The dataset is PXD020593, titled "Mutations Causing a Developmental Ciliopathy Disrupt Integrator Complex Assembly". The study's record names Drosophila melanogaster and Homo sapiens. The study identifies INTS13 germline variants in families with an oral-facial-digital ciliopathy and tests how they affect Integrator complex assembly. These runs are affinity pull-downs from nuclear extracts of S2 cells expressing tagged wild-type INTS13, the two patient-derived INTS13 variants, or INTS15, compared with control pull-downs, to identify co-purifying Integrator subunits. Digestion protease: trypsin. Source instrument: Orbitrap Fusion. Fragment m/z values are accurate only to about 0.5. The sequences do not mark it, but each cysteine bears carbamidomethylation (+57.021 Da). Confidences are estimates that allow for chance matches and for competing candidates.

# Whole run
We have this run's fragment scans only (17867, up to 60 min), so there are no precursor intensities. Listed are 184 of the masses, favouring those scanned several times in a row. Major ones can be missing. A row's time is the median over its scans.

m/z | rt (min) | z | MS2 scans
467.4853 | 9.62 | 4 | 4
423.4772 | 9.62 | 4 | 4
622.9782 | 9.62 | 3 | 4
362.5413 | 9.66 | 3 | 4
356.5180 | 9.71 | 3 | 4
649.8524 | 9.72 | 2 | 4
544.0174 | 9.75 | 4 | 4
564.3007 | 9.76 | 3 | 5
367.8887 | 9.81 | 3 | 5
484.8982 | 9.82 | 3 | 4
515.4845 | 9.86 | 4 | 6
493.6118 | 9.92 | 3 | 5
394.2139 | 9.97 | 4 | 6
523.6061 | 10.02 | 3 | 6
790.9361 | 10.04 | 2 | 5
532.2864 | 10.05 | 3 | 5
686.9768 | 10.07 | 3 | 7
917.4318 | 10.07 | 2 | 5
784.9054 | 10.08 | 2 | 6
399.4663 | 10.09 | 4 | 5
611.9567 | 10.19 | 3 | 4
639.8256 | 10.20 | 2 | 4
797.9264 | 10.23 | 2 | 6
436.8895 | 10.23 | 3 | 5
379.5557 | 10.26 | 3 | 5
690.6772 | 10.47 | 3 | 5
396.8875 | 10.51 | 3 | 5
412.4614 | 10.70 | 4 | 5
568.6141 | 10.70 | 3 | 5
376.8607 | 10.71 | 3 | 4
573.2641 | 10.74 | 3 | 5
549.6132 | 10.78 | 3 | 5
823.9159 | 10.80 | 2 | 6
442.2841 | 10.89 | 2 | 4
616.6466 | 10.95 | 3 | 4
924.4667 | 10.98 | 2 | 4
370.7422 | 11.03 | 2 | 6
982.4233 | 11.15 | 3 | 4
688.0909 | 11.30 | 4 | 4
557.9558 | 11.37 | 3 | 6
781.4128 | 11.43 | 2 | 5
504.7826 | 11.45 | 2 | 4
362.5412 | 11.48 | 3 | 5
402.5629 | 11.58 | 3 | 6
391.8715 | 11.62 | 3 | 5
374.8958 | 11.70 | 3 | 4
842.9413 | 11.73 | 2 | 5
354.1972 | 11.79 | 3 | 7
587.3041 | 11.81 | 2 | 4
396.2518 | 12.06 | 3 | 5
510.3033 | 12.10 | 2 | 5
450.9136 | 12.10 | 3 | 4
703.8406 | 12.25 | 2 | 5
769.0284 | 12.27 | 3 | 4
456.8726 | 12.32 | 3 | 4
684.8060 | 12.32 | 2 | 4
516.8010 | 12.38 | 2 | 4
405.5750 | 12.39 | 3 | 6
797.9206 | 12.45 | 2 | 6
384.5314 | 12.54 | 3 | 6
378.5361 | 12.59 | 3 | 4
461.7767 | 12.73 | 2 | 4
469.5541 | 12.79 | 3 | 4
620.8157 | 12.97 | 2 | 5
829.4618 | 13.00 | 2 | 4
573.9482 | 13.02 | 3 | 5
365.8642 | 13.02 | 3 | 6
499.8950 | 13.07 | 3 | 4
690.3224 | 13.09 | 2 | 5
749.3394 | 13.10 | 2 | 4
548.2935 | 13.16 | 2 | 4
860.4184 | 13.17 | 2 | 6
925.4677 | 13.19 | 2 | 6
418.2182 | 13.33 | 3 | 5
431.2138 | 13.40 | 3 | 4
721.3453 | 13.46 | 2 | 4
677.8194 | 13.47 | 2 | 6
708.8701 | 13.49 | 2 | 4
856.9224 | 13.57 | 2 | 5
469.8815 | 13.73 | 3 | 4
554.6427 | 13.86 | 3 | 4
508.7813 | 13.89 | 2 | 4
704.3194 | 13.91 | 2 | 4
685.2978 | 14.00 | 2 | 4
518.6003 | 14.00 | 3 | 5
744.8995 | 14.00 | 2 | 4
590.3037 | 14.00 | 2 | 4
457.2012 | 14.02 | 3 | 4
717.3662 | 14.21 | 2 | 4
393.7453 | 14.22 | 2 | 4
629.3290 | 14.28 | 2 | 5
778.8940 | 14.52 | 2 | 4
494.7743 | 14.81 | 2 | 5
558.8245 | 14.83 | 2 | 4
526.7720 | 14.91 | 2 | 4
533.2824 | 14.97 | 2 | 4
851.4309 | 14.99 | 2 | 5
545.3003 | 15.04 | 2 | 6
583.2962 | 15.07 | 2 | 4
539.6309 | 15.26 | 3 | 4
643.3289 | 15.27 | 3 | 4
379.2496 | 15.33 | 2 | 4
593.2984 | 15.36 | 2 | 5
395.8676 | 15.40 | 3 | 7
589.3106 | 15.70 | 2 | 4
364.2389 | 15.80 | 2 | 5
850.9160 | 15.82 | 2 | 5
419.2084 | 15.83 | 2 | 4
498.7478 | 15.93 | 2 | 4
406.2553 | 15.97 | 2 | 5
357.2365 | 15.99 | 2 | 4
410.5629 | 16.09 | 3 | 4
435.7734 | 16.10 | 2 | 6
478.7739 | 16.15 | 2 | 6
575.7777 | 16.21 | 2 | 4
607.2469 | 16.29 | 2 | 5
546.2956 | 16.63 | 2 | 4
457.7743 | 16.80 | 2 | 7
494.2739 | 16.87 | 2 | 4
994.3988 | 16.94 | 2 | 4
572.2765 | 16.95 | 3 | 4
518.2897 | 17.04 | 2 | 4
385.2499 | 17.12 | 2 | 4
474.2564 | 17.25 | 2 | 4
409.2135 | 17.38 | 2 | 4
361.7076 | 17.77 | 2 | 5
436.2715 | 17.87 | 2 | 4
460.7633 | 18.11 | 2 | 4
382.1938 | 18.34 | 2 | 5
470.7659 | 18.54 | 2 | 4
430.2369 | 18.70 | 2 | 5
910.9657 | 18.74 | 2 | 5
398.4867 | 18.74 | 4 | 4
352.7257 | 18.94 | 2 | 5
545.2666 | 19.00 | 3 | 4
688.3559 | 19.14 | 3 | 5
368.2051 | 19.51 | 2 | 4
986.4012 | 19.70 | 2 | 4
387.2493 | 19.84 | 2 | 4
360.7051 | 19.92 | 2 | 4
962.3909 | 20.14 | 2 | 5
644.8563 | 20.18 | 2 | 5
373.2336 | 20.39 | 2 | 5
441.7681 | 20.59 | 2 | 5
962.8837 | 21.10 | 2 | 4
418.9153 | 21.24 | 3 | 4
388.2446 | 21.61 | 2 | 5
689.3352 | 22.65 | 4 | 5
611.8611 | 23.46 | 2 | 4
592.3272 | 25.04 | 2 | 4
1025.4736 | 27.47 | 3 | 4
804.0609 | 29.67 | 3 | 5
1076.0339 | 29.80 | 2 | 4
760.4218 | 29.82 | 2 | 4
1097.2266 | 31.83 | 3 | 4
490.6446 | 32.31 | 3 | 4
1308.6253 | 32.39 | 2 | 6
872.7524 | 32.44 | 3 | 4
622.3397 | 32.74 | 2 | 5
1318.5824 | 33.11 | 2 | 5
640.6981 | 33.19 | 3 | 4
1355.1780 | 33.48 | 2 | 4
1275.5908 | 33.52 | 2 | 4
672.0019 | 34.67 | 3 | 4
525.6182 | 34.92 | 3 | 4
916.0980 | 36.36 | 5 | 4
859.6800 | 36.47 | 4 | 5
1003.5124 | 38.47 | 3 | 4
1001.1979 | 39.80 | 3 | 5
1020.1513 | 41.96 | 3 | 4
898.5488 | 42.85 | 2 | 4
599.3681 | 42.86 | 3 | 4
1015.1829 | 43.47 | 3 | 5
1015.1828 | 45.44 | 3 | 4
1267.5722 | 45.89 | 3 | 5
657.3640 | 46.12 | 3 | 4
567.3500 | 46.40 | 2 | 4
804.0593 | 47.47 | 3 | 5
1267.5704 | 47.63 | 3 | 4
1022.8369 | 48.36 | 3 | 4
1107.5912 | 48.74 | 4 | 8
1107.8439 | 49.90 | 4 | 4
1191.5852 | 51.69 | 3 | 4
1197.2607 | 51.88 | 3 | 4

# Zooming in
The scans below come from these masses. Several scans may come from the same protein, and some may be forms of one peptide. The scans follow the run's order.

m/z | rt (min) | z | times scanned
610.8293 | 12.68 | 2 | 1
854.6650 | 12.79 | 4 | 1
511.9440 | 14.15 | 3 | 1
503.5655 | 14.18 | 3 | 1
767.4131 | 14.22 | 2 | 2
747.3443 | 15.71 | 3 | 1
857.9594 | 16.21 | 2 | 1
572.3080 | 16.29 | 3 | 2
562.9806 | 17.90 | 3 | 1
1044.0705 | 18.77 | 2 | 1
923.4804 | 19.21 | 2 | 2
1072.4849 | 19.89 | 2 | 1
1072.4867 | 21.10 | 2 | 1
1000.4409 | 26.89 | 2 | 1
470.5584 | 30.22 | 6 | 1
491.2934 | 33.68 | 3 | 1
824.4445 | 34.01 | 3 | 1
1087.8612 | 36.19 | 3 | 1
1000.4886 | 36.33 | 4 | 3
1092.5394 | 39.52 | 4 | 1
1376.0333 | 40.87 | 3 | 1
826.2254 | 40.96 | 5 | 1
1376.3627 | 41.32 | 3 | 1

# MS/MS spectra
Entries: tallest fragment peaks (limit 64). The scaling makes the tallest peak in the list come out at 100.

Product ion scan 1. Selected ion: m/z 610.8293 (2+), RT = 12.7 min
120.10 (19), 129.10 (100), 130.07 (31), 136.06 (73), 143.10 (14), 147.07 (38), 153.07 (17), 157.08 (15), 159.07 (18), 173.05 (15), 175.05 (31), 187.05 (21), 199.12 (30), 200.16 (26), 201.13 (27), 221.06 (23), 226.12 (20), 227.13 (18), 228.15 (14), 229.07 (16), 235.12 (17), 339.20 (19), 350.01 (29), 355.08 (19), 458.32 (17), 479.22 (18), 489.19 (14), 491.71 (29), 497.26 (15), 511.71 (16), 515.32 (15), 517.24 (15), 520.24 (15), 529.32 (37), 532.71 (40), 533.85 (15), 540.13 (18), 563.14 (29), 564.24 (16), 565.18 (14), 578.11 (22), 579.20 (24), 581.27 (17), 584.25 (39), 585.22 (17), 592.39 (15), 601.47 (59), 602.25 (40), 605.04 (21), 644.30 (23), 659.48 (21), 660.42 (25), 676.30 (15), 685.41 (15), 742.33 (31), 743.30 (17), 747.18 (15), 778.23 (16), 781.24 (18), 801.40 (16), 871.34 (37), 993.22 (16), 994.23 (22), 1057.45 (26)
Top candidate: YGEEGTPLKVK
Match confidence: near certain
Source protein: AT24407p (Dmel\CG31974, Q9VPK3)
Matched peaks: [(147.07, "y1"), (221.06, "b2"), (229.07, "y2-17"), (350.01, "b3"), (529.32, "y10(2+)"), (584.25, "y5"), (585.22, "y5 isotope"), (601.47, "p-18(2+)"), (685.41, "y6"), (742.33, "y7"), (743.30, "y7 isotope"), (871.34, "y8"), (1057.45, "y10")]

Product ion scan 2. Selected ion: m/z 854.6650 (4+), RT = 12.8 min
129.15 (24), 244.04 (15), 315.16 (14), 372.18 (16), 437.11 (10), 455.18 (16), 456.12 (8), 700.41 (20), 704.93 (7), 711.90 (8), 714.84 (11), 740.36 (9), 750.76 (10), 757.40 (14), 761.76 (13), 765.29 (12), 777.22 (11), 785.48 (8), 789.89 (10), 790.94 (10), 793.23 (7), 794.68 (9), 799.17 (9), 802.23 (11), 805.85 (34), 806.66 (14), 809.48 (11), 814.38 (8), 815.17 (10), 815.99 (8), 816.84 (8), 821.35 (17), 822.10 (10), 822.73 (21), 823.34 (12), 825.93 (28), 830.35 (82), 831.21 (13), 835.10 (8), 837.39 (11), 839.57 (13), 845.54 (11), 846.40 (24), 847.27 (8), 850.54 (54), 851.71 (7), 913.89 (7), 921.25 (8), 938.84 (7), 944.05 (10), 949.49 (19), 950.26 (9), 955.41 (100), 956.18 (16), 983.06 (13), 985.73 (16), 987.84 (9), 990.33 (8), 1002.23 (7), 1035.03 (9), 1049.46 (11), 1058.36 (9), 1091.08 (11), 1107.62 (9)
Top candidate: LTTGPNNAGAQSSSSCGTSGLPVSAQTALAEQQPK
Match confidence: toss-up
Source protein: Putative Polycomb group protein ASXL3 (ASXL3, Q9C0F0, Homo sapiens), if the peptide is right
Matched peaks: [(129.15, "y1-18"), (244.04, "y2"), (315.16, "y5(2+)"), (372.18, "y3"), (700.41, "y6"), (837.39, "b18-18(2+)"), (846.40, "b18(2+)"), (850.54, "p-18(4+)"), (913.89, "y18(2+)"), (1107.62, "b24-18(2+)")]

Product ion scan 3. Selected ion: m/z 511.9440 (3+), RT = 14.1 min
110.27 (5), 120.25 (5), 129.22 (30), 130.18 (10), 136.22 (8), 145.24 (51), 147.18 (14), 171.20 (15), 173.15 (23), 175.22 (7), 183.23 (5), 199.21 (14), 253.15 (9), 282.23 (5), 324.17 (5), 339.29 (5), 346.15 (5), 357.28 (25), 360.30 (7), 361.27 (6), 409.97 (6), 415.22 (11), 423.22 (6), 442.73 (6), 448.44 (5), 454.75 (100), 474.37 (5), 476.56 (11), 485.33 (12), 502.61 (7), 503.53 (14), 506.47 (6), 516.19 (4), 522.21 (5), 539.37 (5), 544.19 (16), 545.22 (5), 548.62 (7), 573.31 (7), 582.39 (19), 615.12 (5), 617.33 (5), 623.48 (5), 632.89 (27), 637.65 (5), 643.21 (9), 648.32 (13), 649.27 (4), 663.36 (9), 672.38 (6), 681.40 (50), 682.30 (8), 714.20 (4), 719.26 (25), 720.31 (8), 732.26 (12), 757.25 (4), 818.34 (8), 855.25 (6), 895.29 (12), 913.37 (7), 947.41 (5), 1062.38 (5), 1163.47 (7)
Top candidate: TAPTTDEVAYKPIK
Match confidence: near certain
Source protein: FI21110p1 (Dmel\CG15747, Q9VYE3)
Matched peaks: [(129.22, "y1-18"), (136.22, "Imm-Y"), (145.24, "a2"), (147.18, "y1"), (173.15, "b2"), (339.29, "y3-18"), (357.28, "y3"), (360.30, "y6(2+)"), (409.97, "y7(2+)"), (454.75, "y12(3+)"), (474.37, "y8(2+)"), (485.33, "y4"), (582.39, "y10(2+)"), (632.89, "y11(2+)"), (648.32, "y5"), (649.27, "y5 isotope"), (681.40, "y12(2+)"), (719.26, "y6"), (720.31, "y6 isotope"), (947.41, "y8")]

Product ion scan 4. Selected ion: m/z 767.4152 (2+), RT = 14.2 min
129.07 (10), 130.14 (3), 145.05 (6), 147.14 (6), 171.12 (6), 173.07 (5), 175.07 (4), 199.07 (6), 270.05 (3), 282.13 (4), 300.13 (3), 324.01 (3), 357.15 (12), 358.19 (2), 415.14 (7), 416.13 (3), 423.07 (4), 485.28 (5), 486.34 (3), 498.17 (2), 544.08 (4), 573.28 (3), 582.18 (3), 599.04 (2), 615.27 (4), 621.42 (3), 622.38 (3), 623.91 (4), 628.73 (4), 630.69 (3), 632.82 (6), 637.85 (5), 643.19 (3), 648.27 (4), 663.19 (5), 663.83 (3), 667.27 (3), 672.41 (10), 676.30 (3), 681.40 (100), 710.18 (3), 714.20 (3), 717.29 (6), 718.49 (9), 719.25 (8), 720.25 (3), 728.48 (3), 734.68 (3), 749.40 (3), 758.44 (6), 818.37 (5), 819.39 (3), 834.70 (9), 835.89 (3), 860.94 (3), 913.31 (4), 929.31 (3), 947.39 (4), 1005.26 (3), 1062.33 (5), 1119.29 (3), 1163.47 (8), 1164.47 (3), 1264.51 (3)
The same neutral mass as scan 3, in a different charge state and at about the same time. Recurring here: scan 3's b2, y1, y3, y4, y5, y8 and y12(2+).
Top candidate: TAPTTDEVAYKPIK
Match confidence: near certain
Source protein: FI21110p1 (Dmel\CG15747, Q9VYE3)
Matched peaks: [(129.07, "y1-18"), (145.05, "a2"), (147.14, "y1"), (173.07, "b2"), (270.05, "b3"), (357.15, "y3"), (358.19, "y3 isotope"), (485.28, "y4"), (648.27, "y5"), (672.41, "y12-18(2+)"), (681.40, "y12(2+)"), (818.37, "y7"), (819.39, "y7 isotope"), (947.39, "y8"), (1062.33, "y9"), (1163.47, "y10"), (1164.47, "y10 isotope"), (1264.51, "y11")]

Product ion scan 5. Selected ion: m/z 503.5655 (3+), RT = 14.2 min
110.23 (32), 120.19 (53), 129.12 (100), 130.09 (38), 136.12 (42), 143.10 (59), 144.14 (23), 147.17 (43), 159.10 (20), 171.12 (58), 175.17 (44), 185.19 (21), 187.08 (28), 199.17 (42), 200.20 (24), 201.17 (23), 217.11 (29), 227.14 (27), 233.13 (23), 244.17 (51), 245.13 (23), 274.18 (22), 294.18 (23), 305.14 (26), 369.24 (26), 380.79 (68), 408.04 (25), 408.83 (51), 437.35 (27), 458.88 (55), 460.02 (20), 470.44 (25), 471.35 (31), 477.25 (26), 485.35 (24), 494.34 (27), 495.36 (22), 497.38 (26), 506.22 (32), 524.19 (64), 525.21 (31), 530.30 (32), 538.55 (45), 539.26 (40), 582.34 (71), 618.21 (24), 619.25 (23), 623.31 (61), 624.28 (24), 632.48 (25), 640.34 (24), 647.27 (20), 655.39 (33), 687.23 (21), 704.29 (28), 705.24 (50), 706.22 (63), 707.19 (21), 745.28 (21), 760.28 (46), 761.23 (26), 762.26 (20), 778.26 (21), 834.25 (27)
Top candidate: EDTSCGVHVSVYR
Match confidence: near certain
Source protein: Precursor RNA processing 3, isoform A (Prp3, Q9VW52)
Matched peaks: [(110.23, "Imm-H"), (136.12, "Imm-Y"), (175.17, "y1"), (217.11, "a2 or b4(2+)"), (380.79, "y6(2+)"), (437.35, "y3"), (458.88, "y8(2+)"), (524.19, "y4"), (538.55, "y9(2+)"), (582.34, "y10(2+)"), (623.31, "y5"), (624.28, "y5 isotope"), (760.28, "y6"), (761.23, "y6 isotope")]

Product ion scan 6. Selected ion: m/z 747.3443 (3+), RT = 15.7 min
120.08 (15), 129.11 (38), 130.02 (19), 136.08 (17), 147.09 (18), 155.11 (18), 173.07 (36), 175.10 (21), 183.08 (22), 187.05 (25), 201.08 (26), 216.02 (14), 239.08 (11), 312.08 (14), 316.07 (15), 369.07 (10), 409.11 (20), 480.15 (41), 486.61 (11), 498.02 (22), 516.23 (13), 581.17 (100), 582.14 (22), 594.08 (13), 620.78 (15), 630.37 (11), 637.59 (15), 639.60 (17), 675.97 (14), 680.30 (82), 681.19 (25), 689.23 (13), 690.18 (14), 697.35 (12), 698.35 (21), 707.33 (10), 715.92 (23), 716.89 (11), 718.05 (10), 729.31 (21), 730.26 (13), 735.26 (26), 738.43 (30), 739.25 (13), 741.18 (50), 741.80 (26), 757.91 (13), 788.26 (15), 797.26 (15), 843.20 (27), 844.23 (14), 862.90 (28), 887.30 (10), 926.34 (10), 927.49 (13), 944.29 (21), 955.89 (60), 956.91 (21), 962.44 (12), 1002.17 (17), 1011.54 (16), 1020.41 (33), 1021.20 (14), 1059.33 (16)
Top candidate: EAEGEMYKDKDTYVTAAYR
Match confidence: near certain
Source protein: FI21110p1 (Dmel\CG15747, Q9VYE3)
Matched peaks: [(136.08, "Imm-Y"), (173.07, "a2"), (175.10, "y1"), (183.08, "b2-18"), (201.08, "b2"), (312.08, "b3-18"), (369.07, "b4-18"), (409.11, "y3"), (480.15, "y4"), (498.02, "b5-18"), (516.23, "b5"), (581.17, "y5"), (582.14, "y5 isotope"), (594.08, "y10(2+)"), (680.30, "y6"), (681.19, "y6 isotope"), (715.92, "y12(2+)"), (741.18, "p-18(3+)"), (797.26, "y13(2+)"), (843.20, "y7"), (844.23, "y7 isotope"), (862.90, "y14(2+)"), (926.34, "y8-18"), (927.49, "y15(2+)"), (944.29, "y8"), (955.89, "y16(2+)"), (1020.41, "y17(2+)"), (1059.33, "y9")]

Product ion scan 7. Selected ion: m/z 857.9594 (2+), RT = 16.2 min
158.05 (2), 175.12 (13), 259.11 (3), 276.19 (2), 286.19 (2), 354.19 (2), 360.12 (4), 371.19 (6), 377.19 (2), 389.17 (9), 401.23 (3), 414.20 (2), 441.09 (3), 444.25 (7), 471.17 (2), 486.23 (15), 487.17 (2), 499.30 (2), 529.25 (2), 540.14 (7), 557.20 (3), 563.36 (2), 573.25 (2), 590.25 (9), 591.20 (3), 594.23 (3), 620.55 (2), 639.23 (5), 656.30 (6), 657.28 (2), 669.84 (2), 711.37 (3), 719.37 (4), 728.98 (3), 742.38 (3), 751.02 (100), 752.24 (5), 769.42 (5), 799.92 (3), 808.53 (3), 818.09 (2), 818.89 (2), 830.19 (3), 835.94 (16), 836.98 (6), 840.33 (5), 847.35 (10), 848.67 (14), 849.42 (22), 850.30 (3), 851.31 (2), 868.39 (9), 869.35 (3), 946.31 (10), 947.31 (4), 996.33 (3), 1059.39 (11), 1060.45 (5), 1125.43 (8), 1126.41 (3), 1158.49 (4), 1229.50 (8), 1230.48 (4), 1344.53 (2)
Top candidate: VDRDAVLVQENVTTR
Match confidence: near certain
Source protein: AT24407p (Dmel\CG31974, Q9VPK3)
Matched peaks: [(158.05, "y1-17"), (175.12, "y1"), (259.11, "y2-17"), (276.19, "y2"), (354.19, "b3-17"), (360.12, "y3-17"), (371.19, "b3"), (377.19, "y3"), (486.23, "b4"), (487.17, "b4 isotope"), (529.25, "a5"), (540.14, "b5-17"), (557.20, "b5"), (573.25, "y5-17"), (590.25, "y5"), (591.20, "y5 isotope"), (639.23, "b6-17"), (656.30, "b6"), (657.28, "b6 isotope"), (719.37, "y6"), (751.02, "y13(2+)"), (769.42, "b7"), (808.53, "y14(2+)"), (847.35, "y7"), (848.67, "p-18(2+)"), (868.39, "b8"), (869.35, "b8 isotope"), (946.31, "y8"), (947.31, "y8 isotope"), (996.33, "b9"), (1059.39, "y9"), (1060.45, "y9 isotope"), (1125.43, "b10"), (1126.41, "b10 isotope"), (1158.49, "y10"), (1229.50, "y11"), (1230.48, "y11 isotope")]

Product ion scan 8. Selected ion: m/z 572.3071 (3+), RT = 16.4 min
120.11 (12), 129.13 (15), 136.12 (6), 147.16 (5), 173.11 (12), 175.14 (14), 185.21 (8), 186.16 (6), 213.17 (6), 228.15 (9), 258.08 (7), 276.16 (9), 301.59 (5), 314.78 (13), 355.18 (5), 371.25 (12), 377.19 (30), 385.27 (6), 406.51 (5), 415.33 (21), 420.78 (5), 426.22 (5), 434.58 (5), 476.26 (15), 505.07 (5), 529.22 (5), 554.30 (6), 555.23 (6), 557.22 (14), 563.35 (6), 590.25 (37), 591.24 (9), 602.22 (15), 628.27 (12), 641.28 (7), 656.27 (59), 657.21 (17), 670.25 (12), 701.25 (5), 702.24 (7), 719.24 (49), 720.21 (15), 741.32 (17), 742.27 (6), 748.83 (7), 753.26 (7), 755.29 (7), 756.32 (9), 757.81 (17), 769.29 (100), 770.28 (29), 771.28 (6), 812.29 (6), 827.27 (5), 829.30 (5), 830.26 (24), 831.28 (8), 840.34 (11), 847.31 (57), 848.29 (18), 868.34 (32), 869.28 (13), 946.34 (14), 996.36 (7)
The same neutral mass as scan 7, at another charge and at about the same time. Shared peaks include that scan's b9, y1, y2, y3, y5, y6, y7 and y8.
Top candidate: VDRDAVLVQENVTTR
Match confidence: near certain
Source protein: AT24407p (Dmel\CG31974, Q9VPK3)
Matched peaks: [(175.14, "y1"), (258.08, "y2-18"), (276.16, "y2"), (371.25, "b3"), (377.19, "y3"), (385.27, "b7(2+)"), (415.33, "y7-18(2+)"), (434.58, "b8(2+)"), (476.26, "y4"), (529.22, "a5"), (557.22, "b5"), (563.35, "b10(2+)"), (590.25, "y5"), (591.24, "y5 isotope"), (628.27, "a6"), (656.27, "b6"), (657.21, "b6 isotope"), (670.25, "b12(2+)"), (701.25, "y6-18"), (702.24, "y6-17"), (719.24, "y6"), (769.29, "b7"), (770.28, "b7 isotope"), (829.30, "y7-18"), (847.31, "y7"), (848.29, "y7 isotope"), (868.34, "b8"), (869.28, "b8 isotope"), (946.34, "y8"), (996.36, "b9")]

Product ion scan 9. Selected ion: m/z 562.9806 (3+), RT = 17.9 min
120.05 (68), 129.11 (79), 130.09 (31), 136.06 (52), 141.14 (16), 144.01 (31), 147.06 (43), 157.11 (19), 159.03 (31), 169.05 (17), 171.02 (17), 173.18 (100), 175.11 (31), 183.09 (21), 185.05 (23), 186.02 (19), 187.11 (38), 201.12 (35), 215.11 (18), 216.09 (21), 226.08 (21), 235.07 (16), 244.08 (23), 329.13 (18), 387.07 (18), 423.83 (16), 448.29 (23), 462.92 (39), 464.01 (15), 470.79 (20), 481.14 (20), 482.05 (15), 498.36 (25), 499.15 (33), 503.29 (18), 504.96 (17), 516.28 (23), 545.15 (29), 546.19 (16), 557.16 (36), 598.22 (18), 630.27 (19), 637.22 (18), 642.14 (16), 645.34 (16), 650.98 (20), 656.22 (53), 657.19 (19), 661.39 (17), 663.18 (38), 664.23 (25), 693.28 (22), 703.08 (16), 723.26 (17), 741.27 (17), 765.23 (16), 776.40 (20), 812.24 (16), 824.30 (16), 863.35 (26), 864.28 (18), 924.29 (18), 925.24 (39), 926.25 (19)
Top candidate: KEEVAVPASLSSTQIK
Match confidence: near certain
Source protein: Precursor RNA processing 3, isoform A (Prp3, Q9VW52)
Matched peaks: [(147.06, "y1"), (387.07, "b3"), (516.28, "y10(2+)"), (650.98, "y13(2+)"), (656.22, "b6"), (657.19, "b6 isotope"), (663.18, "y6"), (776.40, "y7"), (824.30, "b8"), (863.35, "y8"), (864.28, "y8 isotope")]

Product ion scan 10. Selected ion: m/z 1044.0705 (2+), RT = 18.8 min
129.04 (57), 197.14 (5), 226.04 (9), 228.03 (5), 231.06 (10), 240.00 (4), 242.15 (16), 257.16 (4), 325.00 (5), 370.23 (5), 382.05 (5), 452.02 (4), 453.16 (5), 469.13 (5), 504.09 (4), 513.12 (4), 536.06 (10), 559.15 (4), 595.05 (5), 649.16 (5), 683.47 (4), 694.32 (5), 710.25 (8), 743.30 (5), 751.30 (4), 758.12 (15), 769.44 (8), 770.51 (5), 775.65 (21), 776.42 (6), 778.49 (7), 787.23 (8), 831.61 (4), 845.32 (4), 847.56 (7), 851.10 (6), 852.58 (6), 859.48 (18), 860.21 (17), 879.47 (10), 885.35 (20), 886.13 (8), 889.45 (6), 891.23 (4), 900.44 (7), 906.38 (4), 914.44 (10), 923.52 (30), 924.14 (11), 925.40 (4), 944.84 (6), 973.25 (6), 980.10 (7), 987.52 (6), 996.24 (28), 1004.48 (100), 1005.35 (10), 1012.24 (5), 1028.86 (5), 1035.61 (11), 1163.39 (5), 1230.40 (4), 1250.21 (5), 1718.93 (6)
Top candidate: LKKPQVYEEYVRPYFK
Match confidence: very likely
Source protein: AT24407p (Dmel\CG31974, Q9VPK3)
Matched peaks: [(129.04, "y1-18"), (242.15, "b2"), (370.23, "b3"), (694.32, "b6"), (710.25, "y5"), (859.48, "y13(2+)"), (914.44, "y14-18(2+)"), (923.52, "y14(2+)"), (987.52, "y15(2+)")]

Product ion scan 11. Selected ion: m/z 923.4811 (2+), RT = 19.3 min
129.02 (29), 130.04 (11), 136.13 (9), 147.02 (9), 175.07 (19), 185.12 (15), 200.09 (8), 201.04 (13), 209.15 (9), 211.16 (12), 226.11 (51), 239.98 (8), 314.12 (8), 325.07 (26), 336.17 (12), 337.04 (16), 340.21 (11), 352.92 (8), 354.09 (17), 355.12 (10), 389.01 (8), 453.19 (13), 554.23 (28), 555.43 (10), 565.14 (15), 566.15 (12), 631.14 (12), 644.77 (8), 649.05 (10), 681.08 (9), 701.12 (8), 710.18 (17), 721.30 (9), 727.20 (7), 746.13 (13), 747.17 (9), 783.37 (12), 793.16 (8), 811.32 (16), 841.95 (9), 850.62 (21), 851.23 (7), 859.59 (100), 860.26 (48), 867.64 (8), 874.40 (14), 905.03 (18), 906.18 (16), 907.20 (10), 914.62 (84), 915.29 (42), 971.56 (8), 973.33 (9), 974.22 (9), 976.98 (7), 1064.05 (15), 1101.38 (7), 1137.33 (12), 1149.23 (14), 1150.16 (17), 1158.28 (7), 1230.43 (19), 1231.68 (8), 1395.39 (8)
Compared with scan 10, the neutral mass is about 241.18 Da lighter. Shared peaks include that scan's y5 and y13(2+). Shifted by that mass: that scan's b6 to 453.19 (b4 here).
Top candidate: KPQVYEEYVRPYFK
Match confidence: near certain
Source protein: AT24407p (Dmel\CG31974, Q9VPK3)
Matched peaks: [(129.02, "y1-18"), (136.13, "Imm-Y"), (147.02, "y1"), (209.15, "b2-17"), (226.11, "b2"), (336.17, "b3-18"), (337.04, "b3-17"), (354.09, "b3"), (453.19, "b4"), (554.23, "y4"), (710.18, "y5"), (727.20, "b6-18"), (811.32, "y12(2+)"), (859.59, "y13(2+)"), (874.40, "b7"), (914.62, "p-18(2+)"), (915.29, "p-17(2+)"), (1101.38, "y8"), (1230.43, "y9")]

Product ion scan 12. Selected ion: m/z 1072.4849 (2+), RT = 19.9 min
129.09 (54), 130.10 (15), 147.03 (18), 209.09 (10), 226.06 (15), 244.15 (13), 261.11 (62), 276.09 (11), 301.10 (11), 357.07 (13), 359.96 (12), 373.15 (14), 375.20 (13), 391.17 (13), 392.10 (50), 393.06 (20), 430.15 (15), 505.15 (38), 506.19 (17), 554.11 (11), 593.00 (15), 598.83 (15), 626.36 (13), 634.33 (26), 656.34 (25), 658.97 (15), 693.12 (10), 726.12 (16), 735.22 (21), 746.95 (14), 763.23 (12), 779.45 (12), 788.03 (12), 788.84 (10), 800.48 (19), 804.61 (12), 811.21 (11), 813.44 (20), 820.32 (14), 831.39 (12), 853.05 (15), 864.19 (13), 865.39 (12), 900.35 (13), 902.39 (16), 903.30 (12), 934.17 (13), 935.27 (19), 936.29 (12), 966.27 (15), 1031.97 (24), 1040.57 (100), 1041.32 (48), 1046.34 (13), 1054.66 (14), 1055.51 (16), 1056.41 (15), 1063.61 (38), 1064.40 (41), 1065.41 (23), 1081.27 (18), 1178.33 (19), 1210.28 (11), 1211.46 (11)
Top candidate: KFDM[Oxidation]NSNIDQAETEIMNK
Match confidence: near certain
Source protein: AT24407p (Dmel\CG31974, Q9VPK3)
Matched peaks: [(129.09, "y1-18"), (147.03, "y1"), (261.11, "y2"), (276.09, "b2"), (373.15, "b3-18"), (391.17, "b3"), (392.10, "y3"), (505.15, "y4"), (506.19, "y4 isotope"), (634.33, "y5"), (735.22, "y6"), (746.95, "y13(2+) or b13-18(2+)"), (853.05, "b7"), (864.19, "y7"), (935.27, "y8"), (936.29, "y8 isotope"), (966.27, "b8"), (1046.34, "y9-17"), (1063.61, "p-18(2+)"), (1081.27, "b9"), (1178.33, "y10")]

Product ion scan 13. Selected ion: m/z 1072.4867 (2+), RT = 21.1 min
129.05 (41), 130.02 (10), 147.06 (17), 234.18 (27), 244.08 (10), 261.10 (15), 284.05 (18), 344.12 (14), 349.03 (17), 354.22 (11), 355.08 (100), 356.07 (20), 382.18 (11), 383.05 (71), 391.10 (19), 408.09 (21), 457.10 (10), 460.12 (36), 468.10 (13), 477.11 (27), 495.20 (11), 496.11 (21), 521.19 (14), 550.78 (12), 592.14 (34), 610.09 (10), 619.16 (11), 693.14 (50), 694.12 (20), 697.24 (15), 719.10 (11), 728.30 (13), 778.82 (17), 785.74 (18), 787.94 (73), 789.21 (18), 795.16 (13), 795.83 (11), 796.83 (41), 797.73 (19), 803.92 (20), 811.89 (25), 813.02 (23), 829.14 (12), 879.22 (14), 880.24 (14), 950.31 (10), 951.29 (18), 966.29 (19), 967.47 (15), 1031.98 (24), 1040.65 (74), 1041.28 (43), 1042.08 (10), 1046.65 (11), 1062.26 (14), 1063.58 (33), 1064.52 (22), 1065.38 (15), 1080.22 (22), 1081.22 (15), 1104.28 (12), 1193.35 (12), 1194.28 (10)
Same precursor as scan 12. A modification may sit on another residue here, which would move the fragments between the two sites. Recurring here: scan 12's b3, y1 and y2.
Top candidate: KFDMNSNIDQAETEIM[Oxidation]NK
Match confidence: near certain
Source protein: AT24407p (Dmel\CG31974, Q9VPK3)
Matched peaks: [(129.05, "y1-18"), (147.06, "y1"), (244.08, "y2-17"), (261.10, "y2"), (391.10, "b3"), (408.09, "y3"), (521.19, "y4"), (619.16, "b5-17"), (811.89, "y14(2+)"), (880.24, "y7"), (950.31, "b8"), (951.29, "y8"), (1063.58, "p-18(2+)"), (1193.35, "b10"), (1194.28, "b10 isotope")]

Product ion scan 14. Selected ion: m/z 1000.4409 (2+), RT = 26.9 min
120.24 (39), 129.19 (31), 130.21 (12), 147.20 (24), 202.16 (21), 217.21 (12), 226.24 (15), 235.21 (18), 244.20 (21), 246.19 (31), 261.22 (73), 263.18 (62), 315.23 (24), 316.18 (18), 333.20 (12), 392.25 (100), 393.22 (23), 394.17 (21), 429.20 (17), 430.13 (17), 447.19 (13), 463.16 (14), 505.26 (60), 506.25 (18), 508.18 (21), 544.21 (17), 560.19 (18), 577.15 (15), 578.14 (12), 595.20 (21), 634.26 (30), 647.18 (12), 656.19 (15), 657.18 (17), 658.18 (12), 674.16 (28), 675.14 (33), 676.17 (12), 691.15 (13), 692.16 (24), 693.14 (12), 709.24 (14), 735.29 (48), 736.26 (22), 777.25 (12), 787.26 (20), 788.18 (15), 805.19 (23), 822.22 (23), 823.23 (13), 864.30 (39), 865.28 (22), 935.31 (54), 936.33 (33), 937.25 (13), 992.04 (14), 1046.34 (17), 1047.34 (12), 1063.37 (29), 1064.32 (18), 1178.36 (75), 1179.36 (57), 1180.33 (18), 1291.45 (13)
Relative to scan 12, this peptide measures about 144.09 Da lighter. The peaks in common include scan 12's y2, y3, y4, y5, y6, y7, y8 and y10. Moved by the same mass: that scan's b7 to 709.24 (b6 here), b8 to 822.22 (b7 here).
Top candidate: FDMNSNIDQAETEIMNK
Match confidence: near certain
Source protein: AT24407p (Dmel\CG31974, Q9VPK3)
Matched peaks: [(129.19, "y1-18"), (147.20, "y1"), (235.21, "a2"), (261.22, "y2"), (263.18, "b2"), (392.25, "y3"), (393.22, "y3 isotope"), (505.26, "y4"), (506.25, "y4 isotope"), (508.18, "b4"), (577.15, "b5-18"), (595.20, "b5"), (634.26, "y5"), (691.15, "b6-18"), (692.16, "b6-17"), (693.14, "b6-17 isotope"), (709.24, "b6"), (735.29, "y6"), (736.26, "y6 isotope"), (805.19, "b7-17"), (822.22, "b7"), (823.23, "b7 isotope"), (864.30, "y7"), (865.28, "y7 isotope"), (935.31, "y8"), (936.33, "y8 isotope"), (1046.34, "y9-17"), (1063.37, "y9"), (1064.32, "y9 isotope"), (1178.36, "y10"), (1179.36, "y10 isotope"), (1291.45, "y11")]

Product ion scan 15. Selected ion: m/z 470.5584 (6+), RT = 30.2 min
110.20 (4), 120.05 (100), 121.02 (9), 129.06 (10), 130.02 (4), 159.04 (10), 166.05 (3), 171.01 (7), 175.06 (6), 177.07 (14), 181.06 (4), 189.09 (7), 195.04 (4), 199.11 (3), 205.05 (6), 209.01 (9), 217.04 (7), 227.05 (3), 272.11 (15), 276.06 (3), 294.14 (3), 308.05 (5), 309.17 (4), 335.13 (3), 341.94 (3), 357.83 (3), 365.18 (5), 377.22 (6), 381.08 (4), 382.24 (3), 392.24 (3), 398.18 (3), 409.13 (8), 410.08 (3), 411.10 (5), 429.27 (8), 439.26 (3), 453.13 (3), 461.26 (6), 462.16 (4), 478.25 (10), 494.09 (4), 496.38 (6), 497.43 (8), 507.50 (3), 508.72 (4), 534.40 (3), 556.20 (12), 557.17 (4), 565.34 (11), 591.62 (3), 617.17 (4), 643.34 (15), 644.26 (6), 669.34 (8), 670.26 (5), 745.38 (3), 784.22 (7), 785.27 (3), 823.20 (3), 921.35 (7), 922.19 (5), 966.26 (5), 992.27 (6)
Top candidate: TDWGHLLEDDFGFGVHAHDLFHPR
Match confidence: near certain
Source protein: Heat shock protein 27 (Hsp27, P02518)
Matched peaks: [(120.05, "Imm-F"), (159.04, "Imm-W"), (175.06, "y1"), (189.09, "a2"), (205.05, "y3(2+)"), (217.04, "b2"), (272.11, "y2"), (335.13, "y5(2+)"), (409.13, "y3"), (410.08, "y3 isotope"), (478.25, "y12(3+)"), (497.43, "y13(3+)"), (556.20, "y4"), (557.17, "y4 isotope"), (565.34, "y9(2+)"), (591.62, "b10(2+)"), (643.34, "y11(2+)"), (669.34, "y5"), (670.26, "y5 isotope"), (745.38, "y13(2+)"), (921.35, "y7"), (922.19, "y7 isotope")]

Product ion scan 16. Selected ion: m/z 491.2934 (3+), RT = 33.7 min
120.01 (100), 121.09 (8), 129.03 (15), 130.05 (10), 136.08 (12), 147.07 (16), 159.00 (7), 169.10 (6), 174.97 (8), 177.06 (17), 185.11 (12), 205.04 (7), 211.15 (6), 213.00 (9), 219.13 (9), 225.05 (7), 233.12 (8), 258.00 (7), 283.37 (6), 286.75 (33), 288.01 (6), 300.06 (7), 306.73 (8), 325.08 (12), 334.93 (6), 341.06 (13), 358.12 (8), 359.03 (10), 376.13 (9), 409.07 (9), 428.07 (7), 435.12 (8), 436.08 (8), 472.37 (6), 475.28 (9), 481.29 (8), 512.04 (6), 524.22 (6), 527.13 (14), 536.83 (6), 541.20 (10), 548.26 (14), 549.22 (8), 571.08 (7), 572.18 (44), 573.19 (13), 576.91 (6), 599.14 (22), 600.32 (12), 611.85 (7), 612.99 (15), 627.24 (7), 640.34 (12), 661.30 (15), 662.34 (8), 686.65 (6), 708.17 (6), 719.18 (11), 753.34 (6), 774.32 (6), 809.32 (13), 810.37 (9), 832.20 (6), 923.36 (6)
Top candidate: VLQWILFPVQTK
Match confidence: near certain
Source protein: Bifunctional lysine-specific demethylase and histidyl-hydroxylase NO66 (NO66, Q7K4H4)
Matched peaks: [(120.01, "Imm-F"), (129.03, "y1-18"), (147.07, "y1"), (159.00, "Imm-W"), (185.11, "a2"), (213.00, "b2"), (286.75, "y5(2+)"), (341.06, "b3"), (358.12, "y3-18"), (359.03, "y3-17"), (376.13, "y3"), (475.28, "y4"), (527.13, "b4"), (572.18, "y5"), (573.19, "y5 isotope"), (612.99, "b10(2+)"), (640.34, "b5"), (719.18, "y6"), (753.34, "b6")]

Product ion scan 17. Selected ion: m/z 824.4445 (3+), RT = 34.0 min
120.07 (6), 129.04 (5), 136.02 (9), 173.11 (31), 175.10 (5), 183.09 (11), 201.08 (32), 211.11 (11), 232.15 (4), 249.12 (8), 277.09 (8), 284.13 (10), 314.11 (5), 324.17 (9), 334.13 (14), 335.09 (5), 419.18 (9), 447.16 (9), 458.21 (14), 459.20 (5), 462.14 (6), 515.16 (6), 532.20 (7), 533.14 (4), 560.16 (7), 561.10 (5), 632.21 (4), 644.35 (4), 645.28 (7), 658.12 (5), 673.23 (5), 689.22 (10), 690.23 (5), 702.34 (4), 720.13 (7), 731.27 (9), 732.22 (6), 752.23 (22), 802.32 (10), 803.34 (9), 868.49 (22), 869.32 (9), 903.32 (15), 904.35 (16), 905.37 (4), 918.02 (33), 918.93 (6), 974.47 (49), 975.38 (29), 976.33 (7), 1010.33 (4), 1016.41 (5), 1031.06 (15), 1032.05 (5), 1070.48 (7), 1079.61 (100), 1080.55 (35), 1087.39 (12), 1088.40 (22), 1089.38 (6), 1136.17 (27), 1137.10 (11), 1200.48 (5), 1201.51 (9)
Top candidate: TVLPLLVSMDRDDTLINITEGR
Match confidence: near certain
Source protein: Mediator of RNA polymerase II transcription subunit 8 (MED8, A1ZBT5)
Matched peaks: [(173.11, "a2"), (175.10, "y1"), (183.09, "b2-18"), (201.08, "b2"), (232.15, "y2"), (314.11, "b3"), (458.21, "y8(2+)"), (462.14, "y4"), (689.22, "y6"), (690.23, "y6 isotope"), (802.32, "y7"), (868.49, "y15(2+)"), (918.02, "y16(2+)"), (974.47, "y17(2+)"), (1016.41, "y9"), (1031.06, "y18(2+)"), (1070.48, "y19-18(2+)"), (1079.61, "y19(2+)"), (1136.17, "y20(2+)")]

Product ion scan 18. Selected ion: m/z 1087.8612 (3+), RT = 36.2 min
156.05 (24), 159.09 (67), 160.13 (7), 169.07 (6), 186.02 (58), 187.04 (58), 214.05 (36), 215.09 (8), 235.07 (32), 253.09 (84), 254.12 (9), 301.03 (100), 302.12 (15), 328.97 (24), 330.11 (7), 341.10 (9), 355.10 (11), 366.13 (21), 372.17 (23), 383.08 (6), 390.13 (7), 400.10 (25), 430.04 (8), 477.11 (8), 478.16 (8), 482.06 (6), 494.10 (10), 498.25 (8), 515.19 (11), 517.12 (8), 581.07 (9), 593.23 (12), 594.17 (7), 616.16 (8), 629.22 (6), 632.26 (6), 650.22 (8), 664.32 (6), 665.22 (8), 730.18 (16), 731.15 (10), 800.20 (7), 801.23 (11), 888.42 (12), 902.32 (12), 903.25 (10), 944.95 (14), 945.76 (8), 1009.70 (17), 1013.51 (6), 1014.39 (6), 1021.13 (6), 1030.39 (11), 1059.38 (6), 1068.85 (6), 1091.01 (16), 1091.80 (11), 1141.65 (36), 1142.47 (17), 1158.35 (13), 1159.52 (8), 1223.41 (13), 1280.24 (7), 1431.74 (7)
Top candidate: SVNVDTSNYTYELFLEEVQQTAHVQLPH
Match confidence: near certain
Source protein: AT24407p (Dmel\CG31974, Q9VPK3)
Matched peaks: [(156.05, "y1"), (159.09, "a2"), (169.07, "b2-18"), (235.07, "y2-18"), (253.09, "y2"), (301.03, "b3"), (366.13, "y3"), (372.17, "a4"), (383.08, "b4-17"), (400.10, "b4"), (477.11, "y4-17"), (494.10, "y4"), (498.25, "b5-17"), (515.19, "b5"), (593.23, "y5"), (616.16, "b6"), (629.22, "y11(2+)"), (730.18, "y6"), (800.20, "b8-17"), (801.23, "y7"), (888.42, "y15(2+)"), (902.32, "y8"), (944.95, "y16(2+)"), (1009.70, "y17(2+)"), (1013.51, "y9-17"), (1030.39, "y9"), (1091.01, "y18(2+)"), (1141.65, "y19(2+)"), (1223.41, "y20(2+)"), (1280.24, "y21(2+)"), (1431.74, "y24(2+)")]

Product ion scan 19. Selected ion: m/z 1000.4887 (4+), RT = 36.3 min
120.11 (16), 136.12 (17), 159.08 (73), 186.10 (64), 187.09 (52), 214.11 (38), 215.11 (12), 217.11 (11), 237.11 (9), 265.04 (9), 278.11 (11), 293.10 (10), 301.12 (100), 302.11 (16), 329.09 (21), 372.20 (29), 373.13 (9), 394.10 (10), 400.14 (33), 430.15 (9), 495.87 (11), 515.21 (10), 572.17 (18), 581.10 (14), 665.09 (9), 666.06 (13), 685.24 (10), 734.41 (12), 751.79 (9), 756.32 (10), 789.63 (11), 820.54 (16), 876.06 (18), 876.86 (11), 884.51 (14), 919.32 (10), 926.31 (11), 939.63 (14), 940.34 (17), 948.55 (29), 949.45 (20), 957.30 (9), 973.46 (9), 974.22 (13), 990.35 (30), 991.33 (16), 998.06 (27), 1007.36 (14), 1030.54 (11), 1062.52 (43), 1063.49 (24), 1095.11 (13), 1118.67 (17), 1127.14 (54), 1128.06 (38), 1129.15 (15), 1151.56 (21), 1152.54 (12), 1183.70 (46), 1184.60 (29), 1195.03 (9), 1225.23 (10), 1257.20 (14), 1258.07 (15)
Compared with scan 18, the neutral mass is about 737.36 Da heavier. The peaks in common include scan 18's b3, b4 and b5. Moved by the same mass, divided by the ion's charge: scan 18's y2 to 990.35 (y8 here), y11(2+) to 998.06 (y17(2+) here), y15(2+) to 1257.20 (y21(2+) here).
Top candidate: SVNVDTSNYTYELFLEEVQQTAHVQLPHAIFM[Oxidation]MK
Match confidence: likely
Other possibilities: SVNVDTSNYTYELFLEEVQQTAHVQLPHAIFMM[Oxidation]K (long shot)
Too few site-determining ions to place the modification firmly.
Source protein: AT24407p (Dmel\CG31974, Q9VPK3)
Matched peaks for the first candidate: [(120.11, "Imm-F"), (136.12, "Imm-Y"), (159.08, "a2"), (278.11, "y2"), (301.12, "b3"), (372.20, "a4"), (400.14, "b4"), (495.87, "y8(2+)"), (515.21, "b5"), (572.17, "y4"), (685.24, "y5"), (734.41, "y12(2+)"), (756.32, "y6"), (789.63, "y20(3+)"), (820.54, "y14(2+)"), (884.51, "y15(2+)"), (919.32, "y23(3+)"), (948.55, "y16(2+)"), (973.46, "y24(3+) or y8-17"), (990.35, "y8"), (991.33, "y8 isotope"), (998.06, "y17(2+)"), (1007.36, "y25(3+)"), (1062.52, "y18(2+)"), (1127.14, "y19(2+)"), (1183.70, "y20(2+)"), (1257.20, "y21(2+)")]

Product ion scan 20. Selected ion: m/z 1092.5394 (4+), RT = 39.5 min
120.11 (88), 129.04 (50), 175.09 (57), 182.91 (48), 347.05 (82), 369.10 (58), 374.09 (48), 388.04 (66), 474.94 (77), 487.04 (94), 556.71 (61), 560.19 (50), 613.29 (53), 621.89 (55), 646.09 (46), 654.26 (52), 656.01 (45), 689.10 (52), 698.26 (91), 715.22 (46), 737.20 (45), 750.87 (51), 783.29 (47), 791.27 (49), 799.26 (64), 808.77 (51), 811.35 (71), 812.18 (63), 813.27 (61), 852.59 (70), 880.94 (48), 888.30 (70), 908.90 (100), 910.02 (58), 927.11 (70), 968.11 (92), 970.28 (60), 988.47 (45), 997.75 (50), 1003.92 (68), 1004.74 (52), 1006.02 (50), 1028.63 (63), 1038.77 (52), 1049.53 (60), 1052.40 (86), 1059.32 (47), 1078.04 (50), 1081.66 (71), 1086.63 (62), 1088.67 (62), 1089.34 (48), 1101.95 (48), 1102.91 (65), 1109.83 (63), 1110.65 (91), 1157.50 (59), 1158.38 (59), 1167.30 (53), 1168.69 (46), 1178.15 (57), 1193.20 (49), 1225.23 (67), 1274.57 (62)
Top candidate: VKELLDIFQAFQASNDVDDGPFTTLVHGDLWINNM[Oxidation]M[Oxidation]LK
Match confidence: likely
Source protein: AT24407p (Dmel\CG31974, Q9VPK3), if the peptide is right
Matched peaks: [(120.11, "Imm-F"), (129.04, "y1-18"), (698.26, "b6"), (811.35, "b7"), (1081.66, "y8 or y18(2+)"), (1086.63, "b9"), (1157.50, "b10"), (1225.23, "y21(2+)"), (1274.57, "y22(2+)")]

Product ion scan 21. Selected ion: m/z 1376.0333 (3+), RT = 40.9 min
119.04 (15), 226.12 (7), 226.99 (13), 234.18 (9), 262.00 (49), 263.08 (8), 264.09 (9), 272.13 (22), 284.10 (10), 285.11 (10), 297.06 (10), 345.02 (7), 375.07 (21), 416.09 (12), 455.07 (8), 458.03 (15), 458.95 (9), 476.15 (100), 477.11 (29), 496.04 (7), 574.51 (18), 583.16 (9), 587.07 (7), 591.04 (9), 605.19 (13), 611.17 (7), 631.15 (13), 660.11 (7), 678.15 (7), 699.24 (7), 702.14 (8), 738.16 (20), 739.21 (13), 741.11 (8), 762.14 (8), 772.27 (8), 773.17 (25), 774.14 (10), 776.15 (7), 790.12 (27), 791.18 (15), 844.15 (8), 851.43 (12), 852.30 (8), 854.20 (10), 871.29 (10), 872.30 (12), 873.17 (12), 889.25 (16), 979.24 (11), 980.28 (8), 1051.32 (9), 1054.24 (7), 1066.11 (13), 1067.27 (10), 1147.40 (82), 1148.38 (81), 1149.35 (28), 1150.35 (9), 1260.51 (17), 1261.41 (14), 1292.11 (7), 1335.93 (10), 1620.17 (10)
Top candidate: TCITENAVYQYLSPELDKLQLESGILPAQIFDGFPR
Match confidence: very likely
Source protein: AT24407p (Dmel\CG31974, Q9VPK3)
Matched peaks: [(262.00, "b2"), (272.13, "y2"), (375.07, "b3"), (458.03, "b4-18 or y4-18"), (476.15, "y4 or b4"), (587.07, "b5-18"), (591.04, "y5"), (605.19, "b5"), (702.14, "b6-17"), (738.16, "y6"), (772.27, "b7-18 or b13(2+)"), (773.17, "b7-17"), (774.14, "b7-17 isotope"), (790.12, "b7"), (791.18, "b7 isotope"), (851.43, "y7"), (852.30, "y7 isotope"), (871.29, "b8-18"), (872.30, "b8-17"), (889.25, "b8"), (1147.40, "y10"), (1260.51, "y11"), (1261.41, "y11 isotope"), (1292.11, "y23(2+)"), (1335.93, "y24(2+)")]

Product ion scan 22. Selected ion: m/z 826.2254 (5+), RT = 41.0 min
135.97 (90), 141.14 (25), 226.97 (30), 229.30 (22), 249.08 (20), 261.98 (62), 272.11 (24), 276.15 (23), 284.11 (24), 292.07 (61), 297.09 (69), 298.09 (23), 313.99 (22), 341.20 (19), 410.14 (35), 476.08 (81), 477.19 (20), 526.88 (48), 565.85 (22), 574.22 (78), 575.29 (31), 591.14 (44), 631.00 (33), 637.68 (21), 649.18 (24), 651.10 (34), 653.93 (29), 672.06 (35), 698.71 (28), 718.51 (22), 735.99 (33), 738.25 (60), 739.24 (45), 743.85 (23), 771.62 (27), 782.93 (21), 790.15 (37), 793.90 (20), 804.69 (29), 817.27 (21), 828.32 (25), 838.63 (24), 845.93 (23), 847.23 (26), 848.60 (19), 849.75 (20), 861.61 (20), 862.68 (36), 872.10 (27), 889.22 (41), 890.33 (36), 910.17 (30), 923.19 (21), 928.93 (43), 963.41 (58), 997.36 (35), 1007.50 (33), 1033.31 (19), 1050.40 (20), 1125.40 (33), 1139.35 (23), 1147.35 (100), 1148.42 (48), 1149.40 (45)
Top candidate: TCITENAVYQYLSPELDKLQLESGILPAQIFDGFPR via the M+1 peak
Match confidence: very likely
Source protein: AT24407p (Dmel\CG31974, Q9VPK3)
Matched peaks: [(135.97, "Imm-Y"), (261.98, "b2"), (272.11, "y2"), (476.08, "y4 or b4"), (574.22, "y10(2+)"), (591.14, "y5"), (738.25, "y6"), (790.15, "b7"), (889.22, "b8"), (1033.31, "y9-17"), (1050.40, "y9"), (1147.35, "y10"), (1148.42, "y10 isotope")]

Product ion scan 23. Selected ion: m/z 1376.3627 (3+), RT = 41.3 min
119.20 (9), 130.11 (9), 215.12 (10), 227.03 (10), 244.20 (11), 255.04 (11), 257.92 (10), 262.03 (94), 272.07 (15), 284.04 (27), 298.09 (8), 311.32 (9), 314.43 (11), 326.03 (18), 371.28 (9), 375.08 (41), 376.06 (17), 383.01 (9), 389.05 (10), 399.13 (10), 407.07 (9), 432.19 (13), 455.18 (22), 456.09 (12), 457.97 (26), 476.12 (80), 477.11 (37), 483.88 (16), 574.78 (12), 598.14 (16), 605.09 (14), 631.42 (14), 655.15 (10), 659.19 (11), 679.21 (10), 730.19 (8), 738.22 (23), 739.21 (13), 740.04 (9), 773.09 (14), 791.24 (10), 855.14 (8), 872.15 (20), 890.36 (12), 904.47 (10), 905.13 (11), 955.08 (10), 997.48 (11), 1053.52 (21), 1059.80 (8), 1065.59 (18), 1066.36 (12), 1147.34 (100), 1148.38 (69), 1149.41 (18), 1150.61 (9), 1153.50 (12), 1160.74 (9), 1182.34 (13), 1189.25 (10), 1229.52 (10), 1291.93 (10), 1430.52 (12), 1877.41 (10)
Compared with scan 21, this peptide measures about 0.99 Da heavier. The peaks in common include that scan's b2, b3, b5, y2, y6, y10 and y23(2+).
Top candidate: TCITEN[Deamidated]AVYQYLSPELDKLQLESGILPAQIFDGFPR
Match confidence: very likely
Source protein: AT24407p (Dmel\CG31974, Q9VPK3)
Matched peaks: [(255.04, "y2-17"), (262.03, "b2"), (272.07, "y2"), (375.08, "b3"), (476.12, "y4 or b4"), (605.09, "b5"), (738.22, "y6"), (739.21, "y6 isotope"), (791.24, "b7"), (890.36, "b8"), (1065.59, "y19(2+)"), (1147.34, "y10"), (1148.38, "y10 isotope"), (1291.93, "y23(2+)"), (1877.41, "y33(2+)")]

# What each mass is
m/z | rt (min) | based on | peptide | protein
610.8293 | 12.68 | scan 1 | YGEEGTPLKVK | AT24407p (Q9VPK3)
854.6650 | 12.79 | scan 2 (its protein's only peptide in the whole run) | LTTGPNNAGAQSSSSCGTSGLPVSAQTALAEQQPK (uncertain) | ASXL3, if the peptide is right (rests on one peptide)
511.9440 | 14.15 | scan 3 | TAPTTDEVAYKPIK | FI21110p1 (Q9VYE3)
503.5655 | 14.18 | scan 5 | EDTSCGVHVSVYR | Prp3
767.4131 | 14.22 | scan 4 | TAPTTDEVAYKPIK | FI21110p1 (Q9VYE3)
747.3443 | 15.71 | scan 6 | EAEGEMYKDKDTYVTAAYR | FI21110p1 (Q9VYE3)
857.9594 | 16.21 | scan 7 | VDRDAVLVQENVTTR | AT24407p (Q9VPK3)
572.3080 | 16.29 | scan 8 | VDRDAVLVQENVTTR | AT24407p (Q9VPK3)
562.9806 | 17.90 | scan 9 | KEEVAVPASLSSTQIK | Prp3
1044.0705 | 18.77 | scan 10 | LKKPQVYEEYVRPYFK | AT24407p (Q9VPK3)
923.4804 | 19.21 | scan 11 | KPQVYEEYVRPYFK | AT24407p (Q9VPK3)
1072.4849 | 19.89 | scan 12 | KFDM[Oxidation]NSNIDQAETEIMNK | AT24407p (Q9VPK3)
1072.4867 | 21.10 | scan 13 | KFDMNSNIDQAETEIM[Oxidation]NK | AT24407p (Q9VPK3)
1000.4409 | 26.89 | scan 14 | FDMNSNIDQAETEIMNK | AT24407p (Q9VPK3)
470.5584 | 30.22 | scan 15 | TDWGHLLEDDFGFGVHAHDLFHPR | Hsp27
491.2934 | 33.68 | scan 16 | VLQWILFPVQTK | NO66
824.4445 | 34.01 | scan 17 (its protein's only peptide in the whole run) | TVLPLLVSMDRDDTLINITEGR | MED8 (rests on one peptide)
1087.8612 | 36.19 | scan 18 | SVNVDTSNYTYELFLEEVQQTAHVQLPH | AT24407p (Q9VPK3)
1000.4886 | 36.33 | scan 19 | SVNVDTSNYTYELFLEEVQQTAHVQLPHAIFM[Oxidation]MK (site uncertain) | AT24407p (Q9VPK3)
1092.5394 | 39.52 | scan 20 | VKELLDIFQAFQASNDVDDGPFTTLVHGDLWINNM[Oxidation]M[Oxidation]LK (uncertain) | AT24407p (Q9VPK3), if the peptide is right
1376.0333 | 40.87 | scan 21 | TCITENAVYQYLSPELDKLQLESGILPAQIFDGFPR | AT24407p (Q9VPK3)
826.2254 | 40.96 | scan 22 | TCITENAVYQYLSPELDKLQLESGILPAQIFDGFPR via the M+1 peak | AT24407p (Q9VPK3)
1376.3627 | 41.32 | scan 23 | TCITEN[Deamidated]AVYQYLSPELDKLQLESGILPAQIFDGFPR | AT24407p (Q9VPK3)

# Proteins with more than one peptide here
- Scans 1, 7, 8, 10, 11, 12, 13, 14, 18, 19, 21, 22 and 23: 9 peptides of AT24407p (Dmel\CG31974, Q9VPK3). These scans cover residues 83-118, 133-147, 182-215, 272-282 and 332-365 of its 413 residues. Scan 20 may belong here too.
- Scans 3, 4 and 6: 2 peptides of FI21110p1 (Dmel\CG15747, Q9VYE3). These scans cover residues 135-153 and 209-222 of its 387 residues.
- Scans 5 and 9: 2 peptides of Precursor RNA processing 3, isoform A (Prp3, Q9VW52). These scans cover residues 54-69 and 455-467 of its 598 residues.